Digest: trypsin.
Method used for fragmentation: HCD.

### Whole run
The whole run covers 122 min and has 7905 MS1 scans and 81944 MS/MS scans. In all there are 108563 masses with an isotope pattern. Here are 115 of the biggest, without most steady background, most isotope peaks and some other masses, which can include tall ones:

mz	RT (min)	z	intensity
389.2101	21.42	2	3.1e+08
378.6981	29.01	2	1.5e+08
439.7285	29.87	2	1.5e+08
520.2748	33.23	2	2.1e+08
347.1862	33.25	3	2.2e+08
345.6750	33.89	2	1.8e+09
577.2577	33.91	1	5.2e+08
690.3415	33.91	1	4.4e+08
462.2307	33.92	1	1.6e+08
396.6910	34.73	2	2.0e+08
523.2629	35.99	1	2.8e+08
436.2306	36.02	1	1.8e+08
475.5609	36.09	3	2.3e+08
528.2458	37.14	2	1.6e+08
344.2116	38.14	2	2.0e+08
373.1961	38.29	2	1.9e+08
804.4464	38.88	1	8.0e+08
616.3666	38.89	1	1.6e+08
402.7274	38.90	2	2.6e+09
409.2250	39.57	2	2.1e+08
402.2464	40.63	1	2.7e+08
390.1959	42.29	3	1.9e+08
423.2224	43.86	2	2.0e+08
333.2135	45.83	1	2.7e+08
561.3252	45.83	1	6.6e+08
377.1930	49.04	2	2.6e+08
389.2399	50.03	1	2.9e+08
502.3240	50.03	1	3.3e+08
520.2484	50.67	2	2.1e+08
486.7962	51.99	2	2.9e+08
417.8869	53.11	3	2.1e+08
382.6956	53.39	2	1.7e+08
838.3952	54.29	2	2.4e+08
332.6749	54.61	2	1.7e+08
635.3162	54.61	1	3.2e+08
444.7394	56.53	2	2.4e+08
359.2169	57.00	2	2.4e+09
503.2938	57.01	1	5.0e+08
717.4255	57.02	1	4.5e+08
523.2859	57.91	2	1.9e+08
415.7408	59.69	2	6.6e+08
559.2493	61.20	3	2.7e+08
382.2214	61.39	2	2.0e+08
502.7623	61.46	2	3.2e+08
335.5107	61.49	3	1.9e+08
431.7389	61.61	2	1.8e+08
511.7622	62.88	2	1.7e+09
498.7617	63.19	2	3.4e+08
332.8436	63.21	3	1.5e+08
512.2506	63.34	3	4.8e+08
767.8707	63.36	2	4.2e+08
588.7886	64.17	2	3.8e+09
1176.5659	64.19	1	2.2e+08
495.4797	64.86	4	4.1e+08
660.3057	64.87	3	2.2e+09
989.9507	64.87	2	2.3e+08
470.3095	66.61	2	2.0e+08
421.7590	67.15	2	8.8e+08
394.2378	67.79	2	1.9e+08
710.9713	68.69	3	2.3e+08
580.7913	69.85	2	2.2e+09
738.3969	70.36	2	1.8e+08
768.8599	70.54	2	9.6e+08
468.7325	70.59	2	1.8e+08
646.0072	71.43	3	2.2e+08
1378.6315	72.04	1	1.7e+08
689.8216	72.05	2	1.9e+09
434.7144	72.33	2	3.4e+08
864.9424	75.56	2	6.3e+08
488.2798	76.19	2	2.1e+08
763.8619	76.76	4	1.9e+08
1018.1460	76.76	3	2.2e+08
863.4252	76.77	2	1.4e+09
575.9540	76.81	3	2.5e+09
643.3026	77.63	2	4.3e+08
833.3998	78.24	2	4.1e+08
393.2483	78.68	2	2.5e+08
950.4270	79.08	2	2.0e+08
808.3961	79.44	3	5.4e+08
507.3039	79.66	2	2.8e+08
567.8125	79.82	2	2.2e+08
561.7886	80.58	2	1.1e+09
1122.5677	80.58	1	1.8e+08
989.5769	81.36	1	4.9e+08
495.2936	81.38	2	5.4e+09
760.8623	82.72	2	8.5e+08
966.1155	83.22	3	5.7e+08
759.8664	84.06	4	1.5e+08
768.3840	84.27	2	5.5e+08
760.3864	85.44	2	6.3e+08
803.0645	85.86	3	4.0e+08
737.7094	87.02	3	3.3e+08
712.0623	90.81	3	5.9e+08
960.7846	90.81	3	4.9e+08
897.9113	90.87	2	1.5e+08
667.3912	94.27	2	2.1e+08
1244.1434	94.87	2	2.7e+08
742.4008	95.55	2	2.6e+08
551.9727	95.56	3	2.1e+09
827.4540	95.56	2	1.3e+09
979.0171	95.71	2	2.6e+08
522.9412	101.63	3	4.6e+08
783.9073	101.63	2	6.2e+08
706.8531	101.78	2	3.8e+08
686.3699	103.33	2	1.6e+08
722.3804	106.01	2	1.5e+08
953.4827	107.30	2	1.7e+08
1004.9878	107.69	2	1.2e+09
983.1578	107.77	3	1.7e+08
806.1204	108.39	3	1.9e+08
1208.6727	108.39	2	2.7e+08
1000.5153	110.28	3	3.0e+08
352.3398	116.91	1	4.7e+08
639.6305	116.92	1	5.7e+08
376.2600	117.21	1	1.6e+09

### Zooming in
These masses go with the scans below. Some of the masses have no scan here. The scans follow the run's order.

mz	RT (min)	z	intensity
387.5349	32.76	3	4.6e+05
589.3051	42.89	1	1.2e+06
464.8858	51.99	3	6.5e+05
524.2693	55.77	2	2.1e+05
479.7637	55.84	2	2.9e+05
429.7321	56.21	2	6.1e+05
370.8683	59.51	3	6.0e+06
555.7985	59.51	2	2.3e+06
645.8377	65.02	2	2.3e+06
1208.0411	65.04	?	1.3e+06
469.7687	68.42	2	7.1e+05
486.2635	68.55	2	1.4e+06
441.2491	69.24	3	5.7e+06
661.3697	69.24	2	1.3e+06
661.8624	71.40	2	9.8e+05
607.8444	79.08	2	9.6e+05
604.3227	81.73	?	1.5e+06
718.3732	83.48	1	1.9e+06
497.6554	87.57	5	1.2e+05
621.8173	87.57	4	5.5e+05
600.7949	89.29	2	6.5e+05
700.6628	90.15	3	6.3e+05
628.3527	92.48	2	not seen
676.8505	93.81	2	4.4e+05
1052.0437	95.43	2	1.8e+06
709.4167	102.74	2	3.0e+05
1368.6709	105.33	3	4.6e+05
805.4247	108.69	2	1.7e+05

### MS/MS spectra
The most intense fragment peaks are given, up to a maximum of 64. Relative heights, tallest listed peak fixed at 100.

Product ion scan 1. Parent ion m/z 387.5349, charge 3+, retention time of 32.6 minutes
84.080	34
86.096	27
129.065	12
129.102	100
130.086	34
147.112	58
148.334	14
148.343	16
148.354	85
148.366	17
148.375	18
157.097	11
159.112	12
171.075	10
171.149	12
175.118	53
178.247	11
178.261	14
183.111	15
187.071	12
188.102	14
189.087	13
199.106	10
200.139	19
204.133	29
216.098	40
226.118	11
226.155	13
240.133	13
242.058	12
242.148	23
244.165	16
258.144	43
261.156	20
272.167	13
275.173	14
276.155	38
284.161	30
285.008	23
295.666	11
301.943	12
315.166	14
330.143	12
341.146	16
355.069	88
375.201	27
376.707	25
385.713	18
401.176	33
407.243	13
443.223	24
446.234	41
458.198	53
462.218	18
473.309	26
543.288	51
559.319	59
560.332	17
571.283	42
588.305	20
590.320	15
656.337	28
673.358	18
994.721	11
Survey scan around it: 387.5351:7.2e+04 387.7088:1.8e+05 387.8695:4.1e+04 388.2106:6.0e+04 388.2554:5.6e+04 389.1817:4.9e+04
Shortlist: {"REDGIKADEK": "high"}
Interpreted peaks:
  84.080 Imm-K-NH3
  86.096 Imm-L/I
  129.102 y1-H2O
  130.086 y1-NH3
  147.112 y1
  258.144 y2-H2O
  276.155 y2
  295.666 y5++
  315.166 KAD internal
  376.707 b7-H2O++
  385.713 b7++
  401.176 b3
  443.223 b8++
  458.198 b4
  462.218 y4
  543.288 a5
  571.283 b5
  590.320 y5

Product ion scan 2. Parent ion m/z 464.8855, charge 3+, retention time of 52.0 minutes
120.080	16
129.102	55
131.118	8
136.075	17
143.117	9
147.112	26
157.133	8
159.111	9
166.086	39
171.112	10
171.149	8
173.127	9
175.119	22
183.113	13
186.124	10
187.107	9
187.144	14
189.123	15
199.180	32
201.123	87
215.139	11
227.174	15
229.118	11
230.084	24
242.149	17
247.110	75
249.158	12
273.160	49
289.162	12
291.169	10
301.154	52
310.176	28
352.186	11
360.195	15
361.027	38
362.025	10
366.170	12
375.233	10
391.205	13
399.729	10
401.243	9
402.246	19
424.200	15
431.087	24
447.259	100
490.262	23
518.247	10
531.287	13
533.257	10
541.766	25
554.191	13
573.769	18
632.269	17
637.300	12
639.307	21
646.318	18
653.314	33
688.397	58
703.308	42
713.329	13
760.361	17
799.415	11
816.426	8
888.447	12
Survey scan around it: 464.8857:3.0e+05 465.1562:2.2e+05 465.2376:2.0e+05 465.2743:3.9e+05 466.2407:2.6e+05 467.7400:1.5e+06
Shortlist: {"DLEM(+15.99)KNDELNR": "high"}
Interpreted peaks:
  175.119 y1
  201.123 a2
  229.118 b2
  289.162 y2
  402.246 y3
  518.247 y8++
  531.287 y4
  573.769 y9-H2O++
  639.307 y10++
  646.318 y5
  760.361 y6
  888.447 y7

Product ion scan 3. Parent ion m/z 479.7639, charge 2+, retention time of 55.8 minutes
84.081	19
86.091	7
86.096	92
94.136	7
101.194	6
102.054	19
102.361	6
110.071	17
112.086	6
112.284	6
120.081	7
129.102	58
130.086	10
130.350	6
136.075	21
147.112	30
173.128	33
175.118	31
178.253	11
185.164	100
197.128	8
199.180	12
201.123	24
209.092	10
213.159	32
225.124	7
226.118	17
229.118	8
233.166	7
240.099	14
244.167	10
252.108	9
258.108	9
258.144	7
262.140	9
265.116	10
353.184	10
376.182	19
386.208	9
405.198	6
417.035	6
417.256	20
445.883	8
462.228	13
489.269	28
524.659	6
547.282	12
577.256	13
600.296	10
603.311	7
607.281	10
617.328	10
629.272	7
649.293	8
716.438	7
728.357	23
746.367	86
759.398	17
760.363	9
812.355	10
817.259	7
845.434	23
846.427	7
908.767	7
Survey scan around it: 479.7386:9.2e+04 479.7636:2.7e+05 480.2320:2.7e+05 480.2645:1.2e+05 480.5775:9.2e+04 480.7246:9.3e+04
Shortlist: {"LVEQLNDK": "high"}
Interpreted peaks:
  84.081 Imm-K-NH3
  86.096 Imm-L/I
  102.054 Imm-E
  129.102 y1-H2O
  130.086 y1-NH3
  147.112 y1
  185.164 a2
  201.123 VE-CO internal
  213.159 b2
  229.118 VE internal
  240.099 EQ-H2O internal
  258.108 EQ internal
  262.140 y2
  376.182 y3
  489.269 y4
  600.296 y5-NH3
  617.328 y5
  728.357 y6-H2O
  746.367 y6
  845.434 y7

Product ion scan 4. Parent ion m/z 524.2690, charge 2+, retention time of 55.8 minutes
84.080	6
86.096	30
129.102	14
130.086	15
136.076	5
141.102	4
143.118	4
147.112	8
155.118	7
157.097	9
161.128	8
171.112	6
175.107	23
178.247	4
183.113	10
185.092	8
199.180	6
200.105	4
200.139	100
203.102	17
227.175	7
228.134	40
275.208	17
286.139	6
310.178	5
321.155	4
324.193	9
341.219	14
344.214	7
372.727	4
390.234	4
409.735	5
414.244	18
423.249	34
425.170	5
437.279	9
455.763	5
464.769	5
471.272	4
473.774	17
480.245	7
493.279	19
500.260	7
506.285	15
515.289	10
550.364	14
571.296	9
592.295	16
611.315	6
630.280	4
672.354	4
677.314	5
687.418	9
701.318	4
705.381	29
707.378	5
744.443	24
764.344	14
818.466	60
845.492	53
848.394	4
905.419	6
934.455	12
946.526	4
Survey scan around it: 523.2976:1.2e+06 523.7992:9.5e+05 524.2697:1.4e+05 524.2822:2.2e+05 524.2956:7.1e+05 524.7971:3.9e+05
Shortlist: {"IGLSESENAK": "medium"}
Interpreted peaks:
  84.080 Imm-K-NH3
  86.096 Imm-L/I
  129.102 y1-H2O
  130.086 y1-NH3
  143.118 a2
  147.112 y1
  171.112 b2
  200.139 y2-H2O
  677.314 y6
  764.344 y7
  934.455 y9
Another precursor seems to contribute: NIILSDDKK [z=2] - b2 228.134, y2 275.208, b3 341.219, y3 390.234, y5 592.295, y6 705.381, y7 818.466

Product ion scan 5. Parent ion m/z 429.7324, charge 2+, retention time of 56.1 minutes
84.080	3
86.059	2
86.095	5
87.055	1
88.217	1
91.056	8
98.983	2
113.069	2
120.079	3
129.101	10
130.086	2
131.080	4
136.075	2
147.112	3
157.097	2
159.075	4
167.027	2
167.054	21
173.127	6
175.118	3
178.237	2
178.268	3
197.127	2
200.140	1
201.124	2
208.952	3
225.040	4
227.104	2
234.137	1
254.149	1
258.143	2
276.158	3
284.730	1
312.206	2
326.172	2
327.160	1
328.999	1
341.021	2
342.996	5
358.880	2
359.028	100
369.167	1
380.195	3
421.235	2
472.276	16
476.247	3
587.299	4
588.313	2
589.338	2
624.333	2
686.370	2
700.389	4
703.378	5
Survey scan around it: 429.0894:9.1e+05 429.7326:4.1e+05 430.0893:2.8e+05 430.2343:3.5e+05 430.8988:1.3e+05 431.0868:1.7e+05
Shortlist: {"GTLDPVEK": "fairly high"}
Interpreted peaks:
  84.080 Imm-K-NH3
  86.095 Imm-L/I
  129.101 y1-H2O
  130.086 y1-NH3
  131.080 a2
  147.112 y1
  159.075 b2
  254.149 b3-H2O
  258.143 y2-H2O
  276.158 y2
  472.276 y4
  587.299 y5
  700.389 y6

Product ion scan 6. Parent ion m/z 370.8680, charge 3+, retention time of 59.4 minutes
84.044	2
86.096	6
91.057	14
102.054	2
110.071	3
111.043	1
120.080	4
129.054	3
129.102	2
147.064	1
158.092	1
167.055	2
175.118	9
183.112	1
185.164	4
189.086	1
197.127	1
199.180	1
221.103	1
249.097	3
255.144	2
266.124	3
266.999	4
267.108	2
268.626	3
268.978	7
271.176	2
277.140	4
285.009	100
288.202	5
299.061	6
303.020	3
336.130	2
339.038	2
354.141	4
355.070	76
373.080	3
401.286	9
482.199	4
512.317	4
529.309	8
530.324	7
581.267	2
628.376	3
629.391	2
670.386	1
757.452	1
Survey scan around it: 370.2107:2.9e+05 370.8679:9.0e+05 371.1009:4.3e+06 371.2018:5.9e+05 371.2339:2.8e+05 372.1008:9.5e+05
Shortlist: {"SEHQVELIR": "high"}
Interpreted peaks:
  84.044 Imm-E-H2O
  86.096 Imm-L/I
  102.054 Imm-E
  110.071 Imm-H
  158.092 y1-NH3
  175.118 y1
  189.086 a2
  271.176 y2-NH3
  288.202 y2
  336.130 b3-H2O
  354.141 b3
  401.286 y3
  482.199 b4
  512.317 y4-H2O
  530.324 y4
  581.267 b5
  629.391 y5
  757.452 y6

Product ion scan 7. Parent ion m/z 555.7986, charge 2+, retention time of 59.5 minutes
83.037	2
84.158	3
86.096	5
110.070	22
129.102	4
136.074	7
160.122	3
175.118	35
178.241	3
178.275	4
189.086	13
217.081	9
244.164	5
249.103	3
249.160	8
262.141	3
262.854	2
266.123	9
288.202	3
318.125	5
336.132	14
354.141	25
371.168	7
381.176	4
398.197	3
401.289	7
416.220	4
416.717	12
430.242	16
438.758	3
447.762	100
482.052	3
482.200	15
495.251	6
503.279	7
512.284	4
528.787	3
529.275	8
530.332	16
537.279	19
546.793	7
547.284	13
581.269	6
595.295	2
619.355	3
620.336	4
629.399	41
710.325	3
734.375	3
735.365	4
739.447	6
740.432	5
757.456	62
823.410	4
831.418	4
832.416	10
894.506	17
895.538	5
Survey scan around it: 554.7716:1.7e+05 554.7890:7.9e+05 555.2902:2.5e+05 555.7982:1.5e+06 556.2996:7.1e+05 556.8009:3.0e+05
Same neutral mass as scan 6, in a different charge state and at about the same time. The peaks in common include that scan's b4, b5, y1, y2, y3, y4, y5 and y6.
Shortlist: {"SEHQVELIR": "high"}
Interpreted peaks:
  86.096 Imm-L/I
  110.070 Imm-H
  175.118 y1
  189.086 a2
  217.081 b2
  266.123 HQ internal
  288.202 y2
  336.132 b3-H2O
  354.141 b3
  401.289 y3
  438.758 y7-H2O++
  447.762 y7++
  482.200 b4
  503.279 y8-H2O++
  512.284 y8++
  530.332 y4
  546.793 prec-H2O++
  547.284 prec-NH3++
  581.269 b5
  629.399 y5
  739.447 y6-H2O
  740.432 y6-NH3
  757.456 y6
  823.410 b7
  894.506 y7

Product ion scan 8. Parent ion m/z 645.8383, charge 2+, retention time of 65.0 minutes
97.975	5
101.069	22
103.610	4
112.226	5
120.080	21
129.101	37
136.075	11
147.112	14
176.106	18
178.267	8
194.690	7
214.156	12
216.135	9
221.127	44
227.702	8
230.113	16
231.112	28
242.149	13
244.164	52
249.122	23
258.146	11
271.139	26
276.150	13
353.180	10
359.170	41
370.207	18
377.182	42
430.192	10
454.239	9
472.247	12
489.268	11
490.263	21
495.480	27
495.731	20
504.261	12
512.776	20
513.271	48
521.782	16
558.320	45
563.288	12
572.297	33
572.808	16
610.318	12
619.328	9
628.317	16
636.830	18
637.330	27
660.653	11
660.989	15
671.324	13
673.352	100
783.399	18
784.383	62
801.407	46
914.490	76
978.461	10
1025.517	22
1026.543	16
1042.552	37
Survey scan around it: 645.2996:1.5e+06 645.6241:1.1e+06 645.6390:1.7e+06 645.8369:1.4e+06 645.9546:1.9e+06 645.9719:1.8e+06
Shortlist: no reliable match

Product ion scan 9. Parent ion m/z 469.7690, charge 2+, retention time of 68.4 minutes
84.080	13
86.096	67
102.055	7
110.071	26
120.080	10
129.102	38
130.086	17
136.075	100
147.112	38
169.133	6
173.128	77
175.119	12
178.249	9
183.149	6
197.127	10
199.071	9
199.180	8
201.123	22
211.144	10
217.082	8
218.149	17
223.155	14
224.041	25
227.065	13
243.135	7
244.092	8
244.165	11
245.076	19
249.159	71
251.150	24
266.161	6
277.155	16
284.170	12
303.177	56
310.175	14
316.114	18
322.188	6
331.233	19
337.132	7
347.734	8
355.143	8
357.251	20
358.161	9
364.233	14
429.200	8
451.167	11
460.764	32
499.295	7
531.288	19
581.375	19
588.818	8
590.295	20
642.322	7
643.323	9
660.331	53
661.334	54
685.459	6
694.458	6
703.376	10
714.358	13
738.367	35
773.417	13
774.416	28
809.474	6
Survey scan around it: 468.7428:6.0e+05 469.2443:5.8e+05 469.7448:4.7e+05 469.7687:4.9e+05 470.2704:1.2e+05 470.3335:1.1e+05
Shortlist: {"EDLIHIAK": "high"}
Interpreted peaks:
  84.080 Imm-K-NH3
  86.096 Imm-L/I
  102.055 a1
  110.071 Imm-H
  129.102 y1-H2O
  130.086 y1-NH3
  147.112 y1
  201.123 y2-NH3
  217.082 a2
  218.149 y2
  227.065 b2-H2O
  245.076 b2
  322.188 HIA internal
  331.233 y3
  347.734 y6++
  358.161 b3
  364.233 LIH internal
  460.764 prec-H2O++
  581.375 y5
  590.295 b5-H2O
  694.458 y6
  703.376 b6-H2O
  774.416 b7-H2O

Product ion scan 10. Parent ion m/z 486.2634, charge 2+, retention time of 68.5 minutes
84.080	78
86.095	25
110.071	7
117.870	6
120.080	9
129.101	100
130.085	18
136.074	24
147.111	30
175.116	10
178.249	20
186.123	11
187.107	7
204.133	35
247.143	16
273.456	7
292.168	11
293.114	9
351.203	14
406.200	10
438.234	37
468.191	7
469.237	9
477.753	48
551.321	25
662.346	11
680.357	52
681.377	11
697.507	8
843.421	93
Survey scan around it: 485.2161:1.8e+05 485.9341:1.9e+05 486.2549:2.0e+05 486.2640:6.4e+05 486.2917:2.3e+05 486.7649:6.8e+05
Shortlist: {"KYEISFGK": "high"}
Interpreted peaks:
  84.080 Imm-K-NH3
  86.095 Imm-L/I
  120.080 Imm-F
  129.101 y1-H2O
  130.085 y1-NH3
  136.074 Imm-Y
  147.111 y1
  186.123 y2-H2O
  187.107 y2-NH3
  204.133 y2
  292.168 b2
  293.114 YE internal
  351.203 y3
  406.200 YEI internal
  438.234 y4
  477.753 prec-NH3++
  551.321 y5
  662.346 y6-H2O
  680.357 y6
  843.421 y7

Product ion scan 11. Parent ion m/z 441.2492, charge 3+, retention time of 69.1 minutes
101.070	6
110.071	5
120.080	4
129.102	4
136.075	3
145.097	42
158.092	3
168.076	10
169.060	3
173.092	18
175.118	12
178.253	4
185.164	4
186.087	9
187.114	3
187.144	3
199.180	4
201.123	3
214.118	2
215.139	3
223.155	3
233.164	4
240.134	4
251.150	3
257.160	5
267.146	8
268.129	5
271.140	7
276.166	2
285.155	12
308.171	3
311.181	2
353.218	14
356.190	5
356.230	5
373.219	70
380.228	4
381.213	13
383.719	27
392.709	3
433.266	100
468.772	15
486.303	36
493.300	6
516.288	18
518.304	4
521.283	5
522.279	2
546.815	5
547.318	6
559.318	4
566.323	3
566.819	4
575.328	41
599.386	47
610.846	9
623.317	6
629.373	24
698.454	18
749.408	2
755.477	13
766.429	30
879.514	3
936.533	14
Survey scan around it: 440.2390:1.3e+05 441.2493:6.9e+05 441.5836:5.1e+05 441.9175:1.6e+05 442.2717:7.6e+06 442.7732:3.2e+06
Shortlist: {"TAGGVGLHINNIR": "high"}
Interpreted peaks:
  110.071 Imm-H
  145.097 a2
  158.092 y1-NH3
  173.092 b2
  175.118 y1
  186.087 AGG internal
  214.118 GGV internal
  271.140 GGVG internal
  285.155 AGGV internal
  308.171 GLH internal
  383.719 y6++
  468.772 y8++
  516.288 y4
  518.304 y9++
  546.815 y10++
  547.318 y10++ isotope
  566.819 y11-NH3++
  575.328 y11++
  610.846 y12++
  629.373 y5
  749.408 y6-NH3
  766.429 y6
  879.514 y7
  936.533 y8

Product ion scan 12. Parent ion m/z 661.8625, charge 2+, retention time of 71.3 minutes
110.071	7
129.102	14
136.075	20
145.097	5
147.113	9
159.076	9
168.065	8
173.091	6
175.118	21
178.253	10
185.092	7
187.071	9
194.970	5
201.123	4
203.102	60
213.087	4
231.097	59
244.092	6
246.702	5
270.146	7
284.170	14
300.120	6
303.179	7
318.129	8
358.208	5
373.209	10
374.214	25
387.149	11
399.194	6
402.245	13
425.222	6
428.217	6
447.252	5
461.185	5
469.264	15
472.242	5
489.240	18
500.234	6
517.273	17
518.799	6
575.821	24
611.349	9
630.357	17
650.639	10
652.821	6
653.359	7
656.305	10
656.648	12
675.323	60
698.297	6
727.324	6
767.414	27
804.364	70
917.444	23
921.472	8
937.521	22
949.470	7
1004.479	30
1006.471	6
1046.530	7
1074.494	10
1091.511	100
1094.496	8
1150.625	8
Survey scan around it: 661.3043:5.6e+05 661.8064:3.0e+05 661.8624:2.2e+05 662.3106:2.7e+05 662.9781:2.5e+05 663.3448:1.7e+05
Against scan 11, this peptide measures about 0.98 Da heavier. The peaks in common include scan 11's b2 and y1. Shifted by that mass, divided by the ion's charge: scan 11's y4 to 517.273, y5 to 630.357, y6 to 767.414, y8 to 937.521, y8++ to 469.264.
Shortlist: {"TAGGVGLHIN(+0.98)NIR": "high"}
Interpreted peaks:
  110.071 Imm-H
  145.097 a2
  173.091 b2
  175.118 y1
  402.245 y3
  469.264 y8++
  517.273 y4
  518.799 y9++
  575.821 y11++
  630.357 y5
  653.359 prec-NH3++
  767.414 y6
  921.472 b10
  937.521 y8
  1150.625 y11

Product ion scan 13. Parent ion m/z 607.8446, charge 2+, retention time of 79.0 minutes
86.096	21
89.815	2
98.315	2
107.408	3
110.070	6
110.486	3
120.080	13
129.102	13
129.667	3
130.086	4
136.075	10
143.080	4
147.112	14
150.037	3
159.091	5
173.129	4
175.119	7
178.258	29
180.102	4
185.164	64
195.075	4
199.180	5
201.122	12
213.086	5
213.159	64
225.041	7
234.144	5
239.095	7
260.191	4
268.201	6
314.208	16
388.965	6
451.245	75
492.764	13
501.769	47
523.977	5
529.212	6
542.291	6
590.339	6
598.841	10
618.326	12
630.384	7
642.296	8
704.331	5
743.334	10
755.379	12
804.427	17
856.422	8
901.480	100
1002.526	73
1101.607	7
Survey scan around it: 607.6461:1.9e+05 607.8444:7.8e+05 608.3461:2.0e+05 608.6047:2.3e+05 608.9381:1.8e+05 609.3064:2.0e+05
Shortlist: {"IVTPC[+71.0371]QELLK": "fairly high"}
Interpreted peaks:
  86.096 Imm-L/I
  129.102 y1-H2O
  130.086 y1-NH3
  147.112 y1
  173.129 VT-CO internal
  185.164 a2
  201.122 VT internal
  213.159 b2
  314.208 b3
  451.245 y7++
  492.764 y8-H2O++
  501.769 y8++
  542.291 y9-H2O++
  598.841 prec-H2O++
  630.384 y5
  642.296 PC[+71.0371]QEL internal
  755.379 PC[+71.0371]QELL internal
  804.427 y6
  901.480 y7
  1002.526 y8
  1101.607 y9

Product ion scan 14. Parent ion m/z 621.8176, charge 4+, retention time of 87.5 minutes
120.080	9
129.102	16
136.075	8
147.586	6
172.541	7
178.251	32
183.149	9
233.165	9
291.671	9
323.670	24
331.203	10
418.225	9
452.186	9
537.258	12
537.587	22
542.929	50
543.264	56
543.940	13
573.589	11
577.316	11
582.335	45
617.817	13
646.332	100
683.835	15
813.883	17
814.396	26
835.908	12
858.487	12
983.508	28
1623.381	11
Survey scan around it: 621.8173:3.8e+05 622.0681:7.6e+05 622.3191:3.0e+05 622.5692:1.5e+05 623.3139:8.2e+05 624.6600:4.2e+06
Shortlist: {"KGDTIWIHDYHLM(+15.99)LVPQM(+15.99)VR": "low"}
Interpreted peaks:
  136.075 Imm-Y
  291.671 y5-CH4SO++
  323.670 y5++
  542.929 b13+++
  543.264 b13+++ isotope
  582.335 y5-CH4SO
  646.332 y5
  683.835 b11++
  813.883 b13++
  835.908 y13++
  858.487 y7

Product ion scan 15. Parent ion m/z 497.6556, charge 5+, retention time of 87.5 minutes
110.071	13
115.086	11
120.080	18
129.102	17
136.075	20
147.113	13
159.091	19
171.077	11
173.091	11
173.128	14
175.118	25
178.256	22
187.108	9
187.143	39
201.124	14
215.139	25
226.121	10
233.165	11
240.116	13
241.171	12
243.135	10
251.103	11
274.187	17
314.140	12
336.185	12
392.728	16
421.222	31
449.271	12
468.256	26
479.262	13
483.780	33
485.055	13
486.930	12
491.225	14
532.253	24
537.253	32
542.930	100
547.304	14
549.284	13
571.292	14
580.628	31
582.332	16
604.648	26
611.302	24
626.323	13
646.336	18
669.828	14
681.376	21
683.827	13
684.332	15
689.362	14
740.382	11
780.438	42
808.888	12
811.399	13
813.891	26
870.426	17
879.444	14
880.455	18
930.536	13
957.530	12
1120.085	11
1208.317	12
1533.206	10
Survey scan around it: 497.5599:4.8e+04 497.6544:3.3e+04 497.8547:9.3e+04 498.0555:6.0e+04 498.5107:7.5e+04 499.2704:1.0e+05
Shortlist: {"KGDTIWIHDYHLM(+15.99)LVPQM(+15.99)VR": "fairly high"}
Interpreted peaks:
  110.071 Imm-H
  136.075 Imm-Y
  159.091 Imm-W
  175.118 y1
  274.187 y2
  421.222 y3
  532.253 y4-NH3
  542.930 b13+++
  549.284 y4
  580.628 b14+++
  582.332 y5-CH4SO
  646.336 y5
  683.827 b11++
  684.332 b6-NH3
  740.382 b12++
  813.891 b13++
  870.426 b14++

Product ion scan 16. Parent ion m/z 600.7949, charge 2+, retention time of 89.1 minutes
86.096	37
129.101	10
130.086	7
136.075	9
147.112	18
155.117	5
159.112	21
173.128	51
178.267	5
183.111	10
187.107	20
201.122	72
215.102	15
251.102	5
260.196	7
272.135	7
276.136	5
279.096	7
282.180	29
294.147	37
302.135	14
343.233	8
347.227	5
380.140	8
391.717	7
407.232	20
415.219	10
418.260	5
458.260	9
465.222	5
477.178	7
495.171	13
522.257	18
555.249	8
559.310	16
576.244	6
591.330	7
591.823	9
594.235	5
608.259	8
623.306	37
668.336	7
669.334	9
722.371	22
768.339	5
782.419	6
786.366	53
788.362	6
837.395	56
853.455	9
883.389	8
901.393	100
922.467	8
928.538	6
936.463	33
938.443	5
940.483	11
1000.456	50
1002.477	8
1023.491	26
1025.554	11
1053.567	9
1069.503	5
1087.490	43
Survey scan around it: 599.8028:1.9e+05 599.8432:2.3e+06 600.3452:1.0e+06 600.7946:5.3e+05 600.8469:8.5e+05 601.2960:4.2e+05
Shortlist: {"LSVDYTDIM(+15.99)K": "high"}
Interpreted peaks:
  86.096 Imm-L/I
  129.101 y1-H2O
  130.086 y1-NH3
  136.075 Imm-Y
  147.112 y1
  159.112 SV-CO internal
  173.128 a2
  183.111 b2-H2O
  187.107 SV internal
  201.122 b2
  215.102 VD internal
  251.102 DY-CO internal
  276.136 y2-H2O
  279.096 DY internal
  282.180 b3-H2O
  294.147 y2
  302.135 SVD internal
  343.233 y3-CH4SO
  407.232 y3
  415.219 b4
  458.260 y4-CH4SO
  495.171 DYTD internal
  522.257 y4
  559.310 y5-CH4SO
  623.306 y5
  722.371 y6-CH4SO
  786.366 y6
  837.395 y7-CH4SO
  883.389 y7-H2O
  901.393 y7
  936.463 y8-CH4SO
  1000.456 y8
  1023.491 y9-CH4SO
  1087.490 y9

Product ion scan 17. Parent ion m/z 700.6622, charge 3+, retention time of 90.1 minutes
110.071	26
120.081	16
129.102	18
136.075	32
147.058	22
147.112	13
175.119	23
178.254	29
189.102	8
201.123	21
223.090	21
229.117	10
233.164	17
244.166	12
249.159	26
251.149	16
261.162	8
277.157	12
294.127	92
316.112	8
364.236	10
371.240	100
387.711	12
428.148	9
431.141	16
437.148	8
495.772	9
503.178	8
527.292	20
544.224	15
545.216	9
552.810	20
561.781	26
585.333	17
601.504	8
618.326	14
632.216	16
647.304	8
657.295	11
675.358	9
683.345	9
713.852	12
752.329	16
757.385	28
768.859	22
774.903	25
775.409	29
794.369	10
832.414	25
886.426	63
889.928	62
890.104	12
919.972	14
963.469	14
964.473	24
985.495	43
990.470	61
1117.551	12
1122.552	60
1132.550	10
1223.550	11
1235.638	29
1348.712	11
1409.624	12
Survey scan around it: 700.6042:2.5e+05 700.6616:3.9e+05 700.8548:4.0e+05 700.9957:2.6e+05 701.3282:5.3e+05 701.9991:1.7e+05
Shortlist: {"C[+71.0371]FDDAEIIHVEGDVDPVR": "fairly high"}
Interpreted peaks:
  110.071 Imm-H
  120.081 Imm-F
  147.058 a1
  175.119 y1
  201.123 VE-CO internal
  229.117 VE internal
  251.149 IH internal
  294.127 a2
  316.112 DAE internal
  364.236 IIH internal
  371.240 y3
  431.141 DDAE internal
  437.148 b3
  561.781 y10++
  585.333 y5
  618.326 y11++
  757.385 y7
  774.903 y14++
  775.409 y14++ isotope
  832.414 y15++
  886.426 y8
  889.928 y16++
  963.469 y17++
  985.495 y9
  1122.552 y10
  1235.638 y11
  1348.712 y12

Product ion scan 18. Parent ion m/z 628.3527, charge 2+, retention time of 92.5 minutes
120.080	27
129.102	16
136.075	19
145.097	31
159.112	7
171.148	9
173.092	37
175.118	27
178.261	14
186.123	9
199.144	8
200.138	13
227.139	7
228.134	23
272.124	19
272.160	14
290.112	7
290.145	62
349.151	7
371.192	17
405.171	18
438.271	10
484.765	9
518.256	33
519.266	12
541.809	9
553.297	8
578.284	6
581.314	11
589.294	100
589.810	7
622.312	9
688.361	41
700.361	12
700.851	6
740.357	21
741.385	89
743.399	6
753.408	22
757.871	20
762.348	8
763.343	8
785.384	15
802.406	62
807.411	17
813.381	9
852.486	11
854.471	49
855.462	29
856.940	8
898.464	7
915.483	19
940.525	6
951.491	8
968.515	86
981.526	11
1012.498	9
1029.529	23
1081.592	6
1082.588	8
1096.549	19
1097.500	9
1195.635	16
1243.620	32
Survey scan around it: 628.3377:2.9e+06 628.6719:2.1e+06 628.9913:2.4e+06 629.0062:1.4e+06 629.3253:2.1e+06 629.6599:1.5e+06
Shortlist: {"LLNLNVALDDR": "high"}
Interpreted peaks:
  175.118 y1
  290.145 y2
  405.171 y3
  518.256 y4
  589.294 y5
  688.361 y6
  785.384 y7-NH3
  802.406 y7
  898.464 y8-NH3
  915.483 y8
  1012.498 y9-NH3
  1029.529 y9
  1081.592 b10
  1082.588 b10 isotope

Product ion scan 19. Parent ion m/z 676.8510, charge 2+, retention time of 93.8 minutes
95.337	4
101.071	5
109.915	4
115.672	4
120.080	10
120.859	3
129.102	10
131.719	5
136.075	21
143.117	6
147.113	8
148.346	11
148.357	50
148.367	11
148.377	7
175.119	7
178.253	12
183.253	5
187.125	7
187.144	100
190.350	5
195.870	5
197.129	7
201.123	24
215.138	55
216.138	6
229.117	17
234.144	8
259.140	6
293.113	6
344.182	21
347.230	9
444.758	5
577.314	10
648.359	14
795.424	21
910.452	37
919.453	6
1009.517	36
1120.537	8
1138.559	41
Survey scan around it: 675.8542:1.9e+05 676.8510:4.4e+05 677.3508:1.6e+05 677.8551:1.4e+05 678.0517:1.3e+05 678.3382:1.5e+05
Shortlist: {"TLEVDFATELSK": "high"}
Interpreted peaks:
  120.080 Imm-F
  129.102 y1-H2O
  147.113 y1
  187.144 a2
  197.129 b2-H2O
  201.123 LS internal
  215.138 b2
  216.138 y2-H2O
  229.117 EV internal
  234.144 y2
  344.182 b3
  347.230 y3
  577.314 y5
  648.359 y6
  795.424 y7
  910.452 y8
  1009.517 y9
  1120.537 y10-H2O
  1138.559 y10

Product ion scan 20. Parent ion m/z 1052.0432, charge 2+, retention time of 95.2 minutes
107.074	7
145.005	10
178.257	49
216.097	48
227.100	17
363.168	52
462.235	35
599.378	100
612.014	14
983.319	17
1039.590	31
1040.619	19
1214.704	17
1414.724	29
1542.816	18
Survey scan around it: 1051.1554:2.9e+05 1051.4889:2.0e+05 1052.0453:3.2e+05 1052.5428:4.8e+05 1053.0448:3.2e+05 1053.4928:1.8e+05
Shortlist: {"SQFVVQSNC[+71.0371]PETIPEILK": "fairly high"}
Interpreted peaks:
  216.097 b2
  363.168 b3
  462.235 b4
  599.378 y5
  1039.590 y9
  1414.724 y12

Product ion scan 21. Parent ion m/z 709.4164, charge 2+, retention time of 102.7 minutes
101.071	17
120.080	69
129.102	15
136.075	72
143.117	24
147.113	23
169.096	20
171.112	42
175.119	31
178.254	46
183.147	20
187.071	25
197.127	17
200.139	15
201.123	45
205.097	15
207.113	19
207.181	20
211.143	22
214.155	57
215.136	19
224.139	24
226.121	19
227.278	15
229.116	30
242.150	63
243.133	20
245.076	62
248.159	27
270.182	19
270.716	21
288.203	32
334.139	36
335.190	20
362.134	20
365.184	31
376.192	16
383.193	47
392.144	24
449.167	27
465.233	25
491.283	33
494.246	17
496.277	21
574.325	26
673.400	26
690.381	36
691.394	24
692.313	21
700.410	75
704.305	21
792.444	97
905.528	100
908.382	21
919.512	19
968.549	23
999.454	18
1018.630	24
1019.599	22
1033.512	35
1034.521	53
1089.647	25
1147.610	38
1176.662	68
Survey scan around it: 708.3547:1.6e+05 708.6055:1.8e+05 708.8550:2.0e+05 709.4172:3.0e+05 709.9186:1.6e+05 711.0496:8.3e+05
Shortlist: {"QLSALLSTLGVSTK": "high"}
Interpreted peaks:
  101.071 a1
  129.102 y1-H2O
  147.113 y1
  214.155 a2
  224.139 b2-H2O
  242.150 b2
  248.159 y2
  270.182 LGV internal
  335.190 y3
  383.193 b4-NH3
  491.283 y5
  496.277 b5-NH3
  700.410 prec-H2O++
  792.444 y8
  905.528 y9
  1089.647 y11

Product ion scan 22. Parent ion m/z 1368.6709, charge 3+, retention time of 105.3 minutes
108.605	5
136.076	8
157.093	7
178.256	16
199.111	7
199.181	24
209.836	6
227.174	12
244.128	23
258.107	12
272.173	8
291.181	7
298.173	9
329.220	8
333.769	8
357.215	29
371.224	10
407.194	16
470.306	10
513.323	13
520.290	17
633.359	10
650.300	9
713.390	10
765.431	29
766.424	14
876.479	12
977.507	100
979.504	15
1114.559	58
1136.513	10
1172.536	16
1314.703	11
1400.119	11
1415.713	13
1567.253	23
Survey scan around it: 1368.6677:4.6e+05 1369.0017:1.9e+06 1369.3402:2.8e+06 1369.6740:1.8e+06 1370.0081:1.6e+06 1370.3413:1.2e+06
Shortlist: {"IISGVYSGVTTVELDNLAAETC[+71.0371]AYM[+15.9949]TTVHPDYATLAAR": "fairly high"}
Interpreted peaks:
  136.076 Imm-Y
  199.181 a2
  227.174 b2
  244.128 SGV internal
  371.224 b4
  470.306 b5
  513.323 y5-H2O
  633.359 b6
  765.431 y7
  876.479 b9
  977.507 y9
  1114.559 y10
  1136.513 y20++
  1314.703 y12
  1415.713 y13

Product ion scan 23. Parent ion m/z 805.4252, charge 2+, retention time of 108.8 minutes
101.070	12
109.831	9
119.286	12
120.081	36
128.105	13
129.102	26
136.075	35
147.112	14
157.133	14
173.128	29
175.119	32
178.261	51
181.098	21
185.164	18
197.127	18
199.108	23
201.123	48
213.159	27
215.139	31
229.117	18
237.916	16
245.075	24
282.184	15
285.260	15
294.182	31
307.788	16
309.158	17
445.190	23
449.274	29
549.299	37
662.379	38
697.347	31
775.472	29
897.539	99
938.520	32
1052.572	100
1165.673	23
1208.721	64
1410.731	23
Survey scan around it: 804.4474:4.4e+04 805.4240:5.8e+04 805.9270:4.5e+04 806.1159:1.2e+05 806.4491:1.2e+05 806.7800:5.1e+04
Shortlist: {"SLDEINYLLSSISR": "high"}
Interpreted peaks:
  136.075 Imm-Y
  173.128 a2
  175.119 y1
  201.123 b2
  445.190 b4
  549.299 y5
  662.379 y6
  775.472 y7
  938.520 y8
  1052.572 y9
  1165.673 y10

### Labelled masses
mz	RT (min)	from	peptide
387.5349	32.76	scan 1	REDGIKADEK
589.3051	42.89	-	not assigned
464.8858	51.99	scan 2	DLEM(+15.99)KNDELNR
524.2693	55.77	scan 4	IGLSESENAK (uncertain)
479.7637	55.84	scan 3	LVEQLNDK
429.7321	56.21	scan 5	GTLDPVEK
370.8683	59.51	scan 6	SEHQVELIR
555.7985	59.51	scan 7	SEHQVELIR
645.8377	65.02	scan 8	not assigned
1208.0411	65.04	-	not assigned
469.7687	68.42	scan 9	EDLIHIAK
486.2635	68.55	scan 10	KYEISFGK
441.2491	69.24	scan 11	TAGGVGLHINNIR
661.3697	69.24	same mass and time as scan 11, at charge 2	TAGGVGLHINNIR
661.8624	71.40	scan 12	TAGGVGLHIN(+0.98)NIR
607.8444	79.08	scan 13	IVTPC[+71.0371]QELLK
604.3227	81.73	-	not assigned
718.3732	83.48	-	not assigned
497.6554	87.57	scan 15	KGDTIWIHDYHLM(+15.99)LVPQM(+15.99)VR
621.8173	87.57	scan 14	KGDTIWIHDYHLM(+15.99)LVPQM(+15.99)VR (uncertain)
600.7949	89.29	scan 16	LSVDYTDIM(+15.99)K
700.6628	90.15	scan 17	C[+71.0371]FDDAEIIHVEGDVDPVR
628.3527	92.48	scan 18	LLNLNVALDDR
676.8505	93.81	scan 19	TLEVDFATELSK
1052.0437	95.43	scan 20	SQFVVQSNC[+71.0371]PETIPEILK
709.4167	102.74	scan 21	QLSALLSTLGVSTK
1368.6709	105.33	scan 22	IISGVYSGVTTVELDNLAAETC[+71.0371]AYM[+15.9949]TTVHPDYATLAAR
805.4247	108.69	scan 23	SLDEINYLLSSISR